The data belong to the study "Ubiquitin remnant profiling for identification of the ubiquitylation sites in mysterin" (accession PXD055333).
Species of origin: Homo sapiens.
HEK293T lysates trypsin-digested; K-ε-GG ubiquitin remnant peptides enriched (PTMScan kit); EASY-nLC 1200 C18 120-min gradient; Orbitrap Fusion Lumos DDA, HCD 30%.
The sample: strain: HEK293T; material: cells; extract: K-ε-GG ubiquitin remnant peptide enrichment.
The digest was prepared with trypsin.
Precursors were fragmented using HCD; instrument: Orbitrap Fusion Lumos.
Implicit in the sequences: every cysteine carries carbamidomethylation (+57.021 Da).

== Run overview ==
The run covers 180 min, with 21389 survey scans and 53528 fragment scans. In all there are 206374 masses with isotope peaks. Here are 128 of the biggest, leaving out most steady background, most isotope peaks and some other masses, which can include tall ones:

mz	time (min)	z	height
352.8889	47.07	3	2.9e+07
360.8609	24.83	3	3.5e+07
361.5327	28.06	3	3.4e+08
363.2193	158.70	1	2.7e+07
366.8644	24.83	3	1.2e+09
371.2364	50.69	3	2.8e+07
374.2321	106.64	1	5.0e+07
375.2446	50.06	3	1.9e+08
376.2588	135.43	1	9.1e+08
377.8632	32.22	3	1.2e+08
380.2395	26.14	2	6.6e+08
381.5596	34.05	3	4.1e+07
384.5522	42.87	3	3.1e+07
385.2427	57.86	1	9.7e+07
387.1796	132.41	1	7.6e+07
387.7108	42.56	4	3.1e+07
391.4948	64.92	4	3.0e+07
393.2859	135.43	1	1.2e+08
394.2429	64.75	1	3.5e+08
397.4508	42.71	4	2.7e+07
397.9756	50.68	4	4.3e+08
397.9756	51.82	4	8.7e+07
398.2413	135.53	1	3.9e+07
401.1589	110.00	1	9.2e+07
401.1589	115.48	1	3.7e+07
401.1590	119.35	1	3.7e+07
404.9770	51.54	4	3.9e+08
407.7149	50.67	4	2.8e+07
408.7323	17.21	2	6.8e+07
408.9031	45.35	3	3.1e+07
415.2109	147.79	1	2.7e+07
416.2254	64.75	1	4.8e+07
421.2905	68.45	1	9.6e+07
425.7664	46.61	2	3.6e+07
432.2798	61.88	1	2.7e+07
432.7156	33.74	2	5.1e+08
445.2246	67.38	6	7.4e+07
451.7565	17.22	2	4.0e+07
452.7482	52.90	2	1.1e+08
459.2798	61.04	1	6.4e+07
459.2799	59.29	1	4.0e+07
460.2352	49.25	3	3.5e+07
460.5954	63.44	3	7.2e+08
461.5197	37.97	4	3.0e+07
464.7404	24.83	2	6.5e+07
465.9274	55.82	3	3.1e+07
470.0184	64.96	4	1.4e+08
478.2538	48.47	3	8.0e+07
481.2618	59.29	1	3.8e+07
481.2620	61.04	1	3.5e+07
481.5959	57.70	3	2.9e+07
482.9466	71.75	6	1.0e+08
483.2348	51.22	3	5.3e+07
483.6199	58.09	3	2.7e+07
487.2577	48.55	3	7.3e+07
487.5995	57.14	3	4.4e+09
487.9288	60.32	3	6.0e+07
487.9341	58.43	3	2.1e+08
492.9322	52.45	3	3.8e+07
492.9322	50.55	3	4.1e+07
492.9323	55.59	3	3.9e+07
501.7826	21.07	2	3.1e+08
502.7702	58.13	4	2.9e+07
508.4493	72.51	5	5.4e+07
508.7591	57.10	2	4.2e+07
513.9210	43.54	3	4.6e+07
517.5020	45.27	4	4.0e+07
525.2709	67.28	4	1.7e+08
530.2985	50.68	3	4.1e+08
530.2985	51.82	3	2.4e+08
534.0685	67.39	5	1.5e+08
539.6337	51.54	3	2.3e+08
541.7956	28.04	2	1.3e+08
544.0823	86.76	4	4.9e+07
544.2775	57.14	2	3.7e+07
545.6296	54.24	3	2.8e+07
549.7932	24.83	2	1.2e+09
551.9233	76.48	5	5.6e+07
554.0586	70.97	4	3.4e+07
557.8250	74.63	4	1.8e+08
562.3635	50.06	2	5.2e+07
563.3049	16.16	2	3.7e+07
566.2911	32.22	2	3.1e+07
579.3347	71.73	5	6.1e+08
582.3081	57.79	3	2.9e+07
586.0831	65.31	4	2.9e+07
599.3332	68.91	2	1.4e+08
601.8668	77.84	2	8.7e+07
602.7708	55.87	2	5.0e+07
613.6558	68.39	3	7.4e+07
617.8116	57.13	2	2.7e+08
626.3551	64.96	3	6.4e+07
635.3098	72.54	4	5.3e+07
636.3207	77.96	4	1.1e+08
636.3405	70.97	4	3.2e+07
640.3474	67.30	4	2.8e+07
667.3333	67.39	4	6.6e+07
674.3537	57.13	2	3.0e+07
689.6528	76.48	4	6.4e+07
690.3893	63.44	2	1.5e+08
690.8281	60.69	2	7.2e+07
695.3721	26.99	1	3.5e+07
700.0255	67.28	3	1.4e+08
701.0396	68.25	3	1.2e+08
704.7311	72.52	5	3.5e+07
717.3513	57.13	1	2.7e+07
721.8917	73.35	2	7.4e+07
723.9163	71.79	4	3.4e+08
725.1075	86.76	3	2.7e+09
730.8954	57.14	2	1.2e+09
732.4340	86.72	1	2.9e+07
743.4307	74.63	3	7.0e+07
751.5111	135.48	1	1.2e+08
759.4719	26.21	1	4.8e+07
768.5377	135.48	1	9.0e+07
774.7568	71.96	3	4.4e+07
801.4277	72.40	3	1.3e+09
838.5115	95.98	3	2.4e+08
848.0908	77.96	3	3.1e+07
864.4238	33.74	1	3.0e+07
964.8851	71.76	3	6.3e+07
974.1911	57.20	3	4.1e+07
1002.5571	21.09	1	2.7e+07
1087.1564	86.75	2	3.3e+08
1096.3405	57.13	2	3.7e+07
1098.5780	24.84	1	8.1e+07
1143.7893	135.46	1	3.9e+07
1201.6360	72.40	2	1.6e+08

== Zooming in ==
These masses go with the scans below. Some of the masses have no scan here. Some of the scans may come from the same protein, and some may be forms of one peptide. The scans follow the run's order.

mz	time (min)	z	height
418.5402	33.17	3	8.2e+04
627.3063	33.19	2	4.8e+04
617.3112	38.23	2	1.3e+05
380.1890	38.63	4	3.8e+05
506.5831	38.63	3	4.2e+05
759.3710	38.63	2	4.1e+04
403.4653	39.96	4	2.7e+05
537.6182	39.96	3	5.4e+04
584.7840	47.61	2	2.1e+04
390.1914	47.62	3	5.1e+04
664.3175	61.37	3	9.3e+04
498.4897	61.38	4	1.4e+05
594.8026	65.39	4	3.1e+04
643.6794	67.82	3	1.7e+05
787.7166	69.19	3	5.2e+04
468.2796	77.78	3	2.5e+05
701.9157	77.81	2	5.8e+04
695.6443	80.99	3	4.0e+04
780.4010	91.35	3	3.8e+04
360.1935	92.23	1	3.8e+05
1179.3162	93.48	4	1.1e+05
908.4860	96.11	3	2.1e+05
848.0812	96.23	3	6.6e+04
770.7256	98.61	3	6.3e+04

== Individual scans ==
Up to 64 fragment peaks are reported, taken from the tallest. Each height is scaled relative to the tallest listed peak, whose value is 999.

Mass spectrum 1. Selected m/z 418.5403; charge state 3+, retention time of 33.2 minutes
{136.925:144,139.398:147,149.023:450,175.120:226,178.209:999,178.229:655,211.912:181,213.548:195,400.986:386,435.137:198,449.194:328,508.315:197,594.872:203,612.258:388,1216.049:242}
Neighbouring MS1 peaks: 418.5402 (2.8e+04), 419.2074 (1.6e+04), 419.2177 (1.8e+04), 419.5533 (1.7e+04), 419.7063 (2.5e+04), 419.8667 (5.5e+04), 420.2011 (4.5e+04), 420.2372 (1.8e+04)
What each peak is: [(175.120, "y1 +R"), (449.194, "y3 +CN"), (612.258, "y4 +Y")]
What it could be:
- TNAK(+114.04)LYCNR | 90%
Protein: DnaJ homolog subfamily C member 7 (DNAJC7, Q99615)

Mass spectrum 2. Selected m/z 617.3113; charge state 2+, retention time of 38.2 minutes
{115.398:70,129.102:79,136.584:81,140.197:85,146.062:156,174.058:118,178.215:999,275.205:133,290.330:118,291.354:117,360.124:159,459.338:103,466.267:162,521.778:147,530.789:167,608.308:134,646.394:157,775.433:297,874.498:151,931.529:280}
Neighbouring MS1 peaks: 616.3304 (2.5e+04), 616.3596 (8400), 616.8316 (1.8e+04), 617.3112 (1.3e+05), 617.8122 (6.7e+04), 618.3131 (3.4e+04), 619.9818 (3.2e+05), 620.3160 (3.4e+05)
What each peak is: [(275.205, "y2 +KK"), (646.394, "y4 +EK(+114.04)"), (775.433, "y5 +E"), (874.498, "y6 +V"), (931.529, "y7 +G"), (466.267, "y7^2+"), (530.789, "y8^2+ +E"), (174.058, "b1 +(+42.01)-M"), (360.124, "b3 +EG"), (129.102, "y1-H2O"), (521.778, "y8-H2O^2+"), (146.062, "a1"), (608.308, "precursor-H2O^2+")]
What it could be:
- (+42.01)-MEGVEEK(+114.04)KK | 75%
- (+42.01)-MEGVEEKK(+114.04)K | 15%
- (+42.01)-MEGVEEKKK(+114.04) | 5%
Same sequence; the site is what is uncertain.
Protein: Large ribosomal subunit protein uL30 (RPL7, P18124)

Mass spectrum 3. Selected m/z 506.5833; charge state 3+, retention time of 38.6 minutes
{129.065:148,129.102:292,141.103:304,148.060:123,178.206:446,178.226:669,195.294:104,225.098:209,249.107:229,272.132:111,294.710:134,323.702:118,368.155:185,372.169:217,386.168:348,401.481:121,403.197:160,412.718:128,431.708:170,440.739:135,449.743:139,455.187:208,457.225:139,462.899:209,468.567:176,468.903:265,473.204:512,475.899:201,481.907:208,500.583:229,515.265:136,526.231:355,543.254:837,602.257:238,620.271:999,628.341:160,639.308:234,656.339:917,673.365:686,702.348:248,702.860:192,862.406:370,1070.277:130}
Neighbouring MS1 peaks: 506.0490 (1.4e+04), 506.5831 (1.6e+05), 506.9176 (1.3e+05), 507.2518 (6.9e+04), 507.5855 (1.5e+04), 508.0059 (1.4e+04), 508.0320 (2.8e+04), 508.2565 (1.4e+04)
What each peak is: [(148.060, "y1 +E"), (249.107, "y2 +T"), (386.168, "y3 +H"), (473.204, "y4 +S"), (620.271, "y5 +F"), (862.406, "y6 +K(+114.04)"), (431.708, "y6^2+"), (543.254, "b4"), (272.132, "b4^2+"), (656.339, "b5 +I"), (449.743, "b6^2+ +K(+114.04)"), (368.155, "y3-H2O"), (455.187, "y4-H2O"), (602.257, "y5-H2O"), (526.231, "b4-NH3"), (639.308, "b5-NH3"), (440.739, "b6-H2O^2+"), (628.341, "a5"), (500.583, "precursor-H2O^3+"), (225.098, "int SH"), (372.169, "int FSH")]
What it could be:
- QREEIK(+114.04)FSHTE | 99%
Protein: Lysosomal dipeptide transporter MFSD1 (MFSD1, Q9H3U5)

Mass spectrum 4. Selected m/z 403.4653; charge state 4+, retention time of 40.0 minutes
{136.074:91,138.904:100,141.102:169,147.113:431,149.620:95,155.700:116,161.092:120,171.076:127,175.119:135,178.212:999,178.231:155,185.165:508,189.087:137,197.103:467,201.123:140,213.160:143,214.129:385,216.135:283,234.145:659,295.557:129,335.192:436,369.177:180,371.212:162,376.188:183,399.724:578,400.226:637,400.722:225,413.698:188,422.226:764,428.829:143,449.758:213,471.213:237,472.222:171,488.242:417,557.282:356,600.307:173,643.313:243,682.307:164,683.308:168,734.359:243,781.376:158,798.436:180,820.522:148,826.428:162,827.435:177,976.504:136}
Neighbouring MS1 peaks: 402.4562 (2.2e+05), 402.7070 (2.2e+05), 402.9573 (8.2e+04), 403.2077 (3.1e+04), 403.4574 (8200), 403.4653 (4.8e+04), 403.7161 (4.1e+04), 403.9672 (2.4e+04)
What each peak is: [(175.119, "y1 +R"), (734.359, "y6"), (976.504, "y7 +K(+114.04)"), (557.282, "y8^2+ +H"), (213.160, "b2 +LV"), (185.165, "a2")]
What it could be:
- LVIGDHK(+114.04)STSHFR | 90%
Protein: Small acidic protein (SMAP, O00193)

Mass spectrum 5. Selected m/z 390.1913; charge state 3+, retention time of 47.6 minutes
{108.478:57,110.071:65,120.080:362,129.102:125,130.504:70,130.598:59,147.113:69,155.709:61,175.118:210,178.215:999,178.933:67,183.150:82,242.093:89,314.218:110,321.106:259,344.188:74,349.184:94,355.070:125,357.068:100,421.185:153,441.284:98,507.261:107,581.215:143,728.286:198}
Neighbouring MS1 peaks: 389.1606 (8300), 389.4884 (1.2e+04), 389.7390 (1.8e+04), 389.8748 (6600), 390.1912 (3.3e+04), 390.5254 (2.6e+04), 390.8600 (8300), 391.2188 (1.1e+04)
What each peak is: [(175.118, "y1 +R"), (421.185, "y3 +MD"), (581.215, "y4 +C"), (728.286, "y5 +F"), (441.284, "b3 +K(+114.04)VV"), (314.218, "a2"), (120.080, "imm F")]
What it could be:
- K(+114.04)VVFCMDR | 98%
Protein: DnaJ homolog subfamily C member 7 (DNAJC7, Q99615)

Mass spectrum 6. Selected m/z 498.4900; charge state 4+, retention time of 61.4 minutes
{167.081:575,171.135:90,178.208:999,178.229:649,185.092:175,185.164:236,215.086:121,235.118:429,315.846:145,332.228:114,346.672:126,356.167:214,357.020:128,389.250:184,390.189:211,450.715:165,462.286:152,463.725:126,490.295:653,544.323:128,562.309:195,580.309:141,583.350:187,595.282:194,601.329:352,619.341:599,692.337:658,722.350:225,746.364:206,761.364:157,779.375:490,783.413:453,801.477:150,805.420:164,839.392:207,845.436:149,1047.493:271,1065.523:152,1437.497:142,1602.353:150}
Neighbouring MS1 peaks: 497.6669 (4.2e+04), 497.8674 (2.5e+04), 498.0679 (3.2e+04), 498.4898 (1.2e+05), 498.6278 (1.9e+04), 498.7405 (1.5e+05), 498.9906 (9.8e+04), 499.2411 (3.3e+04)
What each peak is: [(389.250, "y2 +K(+114.04)K"), (490.295, "y3 +T"), (619.341, "y4 +E"), (779.375, "y5 +C"), (390.189, "y5^2+"), (463.725, "y6^2+ +F"), (692.337, "y11^2+"), (1065.523, "b10"), (601.329, "y4-H2O"), (761.364, "y5-H2O"), (356.167, "b3-H2O"), (746.364, "b7-H2O"), (845.436, "b8-H2O"), (1047.493, "b10-H2O"), (235.118, "int PH")]
What it could be:
- EMLPHVGVSDFCETK(+114.04)K | 90%
Protein: DNA-directed RNA polymerase II subunit RPB2 (POLR2B, P30876)

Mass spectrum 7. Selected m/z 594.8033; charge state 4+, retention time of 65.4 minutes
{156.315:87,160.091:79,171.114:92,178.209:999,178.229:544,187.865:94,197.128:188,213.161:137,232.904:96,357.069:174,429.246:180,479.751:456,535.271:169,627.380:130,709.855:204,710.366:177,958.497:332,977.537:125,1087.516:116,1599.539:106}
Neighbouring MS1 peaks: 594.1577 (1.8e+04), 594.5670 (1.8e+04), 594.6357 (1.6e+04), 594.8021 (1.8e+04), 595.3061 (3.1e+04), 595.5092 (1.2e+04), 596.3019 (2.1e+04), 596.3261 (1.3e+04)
What each peak is: none made
What it could be: unassigned

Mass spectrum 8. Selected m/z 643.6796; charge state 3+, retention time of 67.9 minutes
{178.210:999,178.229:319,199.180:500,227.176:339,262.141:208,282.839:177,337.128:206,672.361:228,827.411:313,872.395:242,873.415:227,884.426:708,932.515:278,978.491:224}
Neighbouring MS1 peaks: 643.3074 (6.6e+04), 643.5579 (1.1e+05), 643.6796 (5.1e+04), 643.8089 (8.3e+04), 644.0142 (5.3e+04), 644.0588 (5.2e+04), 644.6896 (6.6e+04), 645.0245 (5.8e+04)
What each peak is: [(827.411, "y6"), (884.426, "y7 +G"), (672.361, "b5"), (932.515, "b7 +IF")]
What it could be:
- K(+114.04)ITSQIFIGPTYYQR | 90%
Protein: DNA-directed RNA polymerase II subunit RPB2 (POLR2B, P30876)

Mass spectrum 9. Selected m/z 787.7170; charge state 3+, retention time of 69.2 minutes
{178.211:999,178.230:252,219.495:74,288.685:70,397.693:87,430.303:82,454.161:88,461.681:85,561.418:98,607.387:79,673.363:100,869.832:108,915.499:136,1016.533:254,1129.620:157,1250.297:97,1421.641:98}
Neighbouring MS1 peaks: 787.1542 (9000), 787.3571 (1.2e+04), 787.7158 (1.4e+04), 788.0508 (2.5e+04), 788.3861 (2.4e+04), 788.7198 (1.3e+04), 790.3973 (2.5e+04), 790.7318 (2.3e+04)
What each peak is: [(673.363, "y5"), (915.499, "y7 +EI"), (1016.533, "y8 +T"), (1129.620, "y9 +I")]
What it could be:
- ETCDQK(+114.04)DLQITEIQEQLR | 60%
Protein: BRCA1-associated protein (BRAP, Q7Z569), if the peptide is right

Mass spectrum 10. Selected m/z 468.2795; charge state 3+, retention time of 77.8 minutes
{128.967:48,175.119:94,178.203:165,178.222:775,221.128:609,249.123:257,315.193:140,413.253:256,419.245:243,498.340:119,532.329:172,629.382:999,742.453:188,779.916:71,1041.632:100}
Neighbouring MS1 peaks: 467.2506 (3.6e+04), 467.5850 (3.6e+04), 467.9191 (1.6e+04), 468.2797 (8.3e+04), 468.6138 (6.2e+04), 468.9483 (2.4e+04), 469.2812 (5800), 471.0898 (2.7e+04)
What each peak is: [(175.119, "y1 +R"), (419.245, "y3 +ML"), (532.329, "y4 +I"), (629.382, "y5 +P"), (315.193, "y5^2+"), (1041.632, "y8 +GK(+114.04)I"), (249.123, "b2 +TF"), (221.128, "a2"), (413.253, "int IGK(+114.04)")]
What it could be:
- TFIGK(+114.04)IPIMLR | 99%
Protein: DNA-directed RNA polymerase II subunit RPB2 (POLR2B, P30876)

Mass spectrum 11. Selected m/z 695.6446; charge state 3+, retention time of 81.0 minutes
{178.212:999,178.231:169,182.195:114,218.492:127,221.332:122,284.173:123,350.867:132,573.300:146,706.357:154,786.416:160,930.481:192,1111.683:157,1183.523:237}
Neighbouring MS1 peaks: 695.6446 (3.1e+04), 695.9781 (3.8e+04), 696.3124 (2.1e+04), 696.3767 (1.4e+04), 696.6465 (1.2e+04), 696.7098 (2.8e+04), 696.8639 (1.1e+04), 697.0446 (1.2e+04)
What each peak is: [(284.173, "y2 +HK"), (706.357, "y6"), (1183.523, "y10")]
What it could be:
- GVYQFCFSNEFSTFSHK | 60%
Protein: Transmembrane emp24 domain-containing protein 3 (TMED3, Q9Y3Q3), if the peptide is right

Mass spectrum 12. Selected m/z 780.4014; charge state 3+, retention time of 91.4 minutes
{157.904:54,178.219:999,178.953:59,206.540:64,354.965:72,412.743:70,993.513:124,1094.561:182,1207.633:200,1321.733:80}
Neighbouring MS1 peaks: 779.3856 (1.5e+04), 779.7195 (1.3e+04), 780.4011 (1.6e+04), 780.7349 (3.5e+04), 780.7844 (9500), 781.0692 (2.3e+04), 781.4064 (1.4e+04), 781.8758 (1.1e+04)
What each peak is: [(993.513, "y7"), (1094.561, "y8 +T"), (1207.633, "y9 +L")]
What it could be:
- IAFTDADDVAILTYVK(+114.04)ENAR | 60%
Protein: Telomeric repeat-binding factor 2-interacting protein 1 (TERF2IP, Q9NYB0), if the peptide is right

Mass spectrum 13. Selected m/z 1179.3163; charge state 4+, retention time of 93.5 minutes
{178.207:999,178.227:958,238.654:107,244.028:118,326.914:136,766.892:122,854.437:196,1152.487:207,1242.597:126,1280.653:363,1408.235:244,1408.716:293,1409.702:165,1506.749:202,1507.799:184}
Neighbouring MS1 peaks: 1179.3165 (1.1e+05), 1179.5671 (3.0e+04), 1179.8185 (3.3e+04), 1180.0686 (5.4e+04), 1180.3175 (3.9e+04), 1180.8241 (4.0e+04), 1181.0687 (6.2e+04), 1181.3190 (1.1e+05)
What each peak is: none made
What it could be: no reliable match

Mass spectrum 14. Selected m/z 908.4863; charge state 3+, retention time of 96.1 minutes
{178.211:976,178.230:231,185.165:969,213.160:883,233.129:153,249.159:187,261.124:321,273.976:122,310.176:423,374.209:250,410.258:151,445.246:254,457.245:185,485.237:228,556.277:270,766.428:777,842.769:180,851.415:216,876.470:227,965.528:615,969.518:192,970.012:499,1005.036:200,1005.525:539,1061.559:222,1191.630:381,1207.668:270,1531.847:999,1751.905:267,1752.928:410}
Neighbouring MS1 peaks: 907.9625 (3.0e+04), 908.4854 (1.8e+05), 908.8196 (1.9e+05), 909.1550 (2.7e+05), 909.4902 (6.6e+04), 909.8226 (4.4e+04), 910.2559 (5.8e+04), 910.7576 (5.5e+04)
What each peak is: [(310.176, "y2 +YK"), (965.528, "y8"), (1207.668, "y9 +K(+114.04)"), (1531.847, "y12 +PNL"), (766.428, "y12^2+"), (876.470, "y14^2+ +GY"), (969.518, "y15^2+ +W"), (1005.036, "y16^2+ +A"), (1191.630, "y19^2+ +PYI"), (213.160, "b2 +IV"), (185.165, "a2"), (233.129, "int PY-CO"), (261.124, "int PY"), (374.209, "int PYI"), (445.246, "int PYIA")]
What it could be:
- IVEPYIAWGYPNLK(+114.04)SVNELIYK | 90%
Protein: Large ribosomal subunit protein uL30 (RPL7, P18124)

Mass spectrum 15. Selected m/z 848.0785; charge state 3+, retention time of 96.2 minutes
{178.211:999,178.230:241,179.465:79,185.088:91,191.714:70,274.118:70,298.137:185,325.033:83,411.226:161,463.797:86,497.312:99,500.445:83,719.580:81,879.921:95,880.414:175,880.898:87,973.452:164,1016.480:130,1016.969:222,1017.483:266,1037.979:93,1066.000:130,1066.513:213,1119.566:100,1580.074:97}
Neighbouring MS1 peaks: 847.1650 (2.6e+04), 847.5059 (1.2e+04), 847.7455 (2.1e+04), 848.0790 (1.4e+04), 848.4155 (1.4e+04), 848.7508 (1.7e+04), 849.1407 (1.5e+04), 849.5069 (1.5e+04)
What each peak is: none made
What it could be: no peptide assigned

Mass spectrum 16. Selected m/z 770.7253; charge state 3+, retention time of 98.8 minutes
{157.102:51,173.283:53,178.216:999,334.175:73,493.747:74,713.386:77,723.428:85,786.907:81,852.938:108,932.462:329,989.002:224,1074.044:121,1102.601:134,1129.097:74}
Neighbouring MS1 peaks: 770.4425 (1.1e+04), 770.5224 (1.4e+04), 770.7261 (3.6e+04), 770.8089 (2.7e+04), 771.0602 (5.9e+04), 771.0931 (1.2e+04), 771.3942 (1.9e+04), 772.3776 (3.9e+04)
What each peak is: [(723.428, "y6"), (1102.601, "y9 +HEI"), (786.907, "y13^2+"), (932.462, "y15^2+ +CM"), (989.002, "y16^2+ +I"), (1074.044, "y18^2+ +GI"), (334.175, "b3 +YGI"), (713.386, "y12-H2O^2+")]
What it could be:
- YGIICMEDLIHEIYTVGKR | 90%
Protein: Large ribosomal subunit protein uL30 (RPL7, P18124)

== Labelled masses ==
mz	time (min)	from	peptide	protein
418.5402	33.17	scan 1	TNAK(+114.04)LYCNR	DNAJC7
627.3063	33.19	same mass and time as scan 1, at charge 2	TNAK(+114.04)LYCNR	DNAJC7
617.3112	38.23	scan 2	(+42.01)-MEGVEEK(+114.04)KK (site uncertain)	RPL7
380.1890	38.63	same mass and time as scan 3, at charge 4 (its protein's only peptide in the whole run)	QREEIK(+114.04)FSHTE	MFSD1 (rests on one peptide)
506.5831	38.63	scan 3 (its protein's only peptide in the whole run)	QREEIK(+114.04)FSHTE	MFSD1 (rests on one peptide)
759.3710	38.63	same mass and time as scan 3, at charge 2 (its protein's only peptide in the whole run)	QREEIK(+114.04)FSHTE	MFSD1 (rests on one peptide)
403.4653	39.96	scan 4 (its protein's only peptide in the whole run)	LVIGDHK(+114.04)STSHFR	SMAP (rests on one peptide)
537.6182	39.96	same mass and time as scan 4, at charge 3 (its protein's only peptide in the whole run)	LVIGDHK(+114.04)STSHFR	SMAP (rests on one peptide)
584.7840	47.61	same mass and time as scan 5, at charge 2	K(+114.04)VVFCMDR	DNAJC7
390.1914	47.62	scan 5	K(+114.04)VVFCMDR	DNAJC7
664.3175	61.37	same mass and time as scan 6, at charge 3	EMLPHVGVSDFCETK(+114.04)K	POLR2B
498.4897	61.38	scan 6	EMLPHVGVSDFCETK(+114.04)K	POLR2B
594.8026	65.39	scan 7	no label	-
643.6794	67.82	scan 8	K(+114.04)ITSQIFIGPTYYQR	POLR2B
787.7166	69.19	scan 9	ETCDQK(+114.04)DLQITEIQEQLR (uncertain)	BRAP, if the peptide is right
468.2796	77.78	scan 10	TFIGK(+114.04)IPIMLR	POLR2B
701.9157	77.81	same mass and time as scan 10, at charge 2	TFIGK(+114.04)IPIMLR	POLR2B
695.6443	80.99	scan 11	GVYQFCFSNEFSTFSHK (uncertain)	TMED3, if the peptide is right
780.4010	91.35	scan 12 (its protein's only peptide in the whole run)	IAFTDADDVAILTYVK(+114.04)ENAR (uncertain)	TERF2IP, if the peptide is right (rests on one peptide)
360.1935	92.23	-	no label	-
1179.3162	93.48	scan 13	no label	-
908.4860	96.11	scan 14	IVEPYIAWGYPNLK(+114.04)SVNELIYK	RPL7
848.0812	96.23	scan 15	no label	-
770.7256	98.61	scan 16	YGIICMEDLIHEIYTVGKR	RPL7

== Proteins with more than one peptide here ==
- Scans 1 and 5: 2 peptides of DnaJ homolog subfamily C member 7 (DNAJC7, Q99615). These scans cover residues 160-167 and 292-300 of its 494 residues.
- Scans 2, 14 and 16: 3 peptides of Large ribosomal subunit protein uL30 (RPL7, P18124). These scans cover residues 1-9, 135-156 and 182-200 of its 248 residues.
- Scans 6, 8 and 10: 3 peptides of DNA-directed RNA polymerase II subunit RPB2 (POLR2B, P30876). These scans cover residues 147-157, 346-361 and 1036-1050 of its 1174 residues.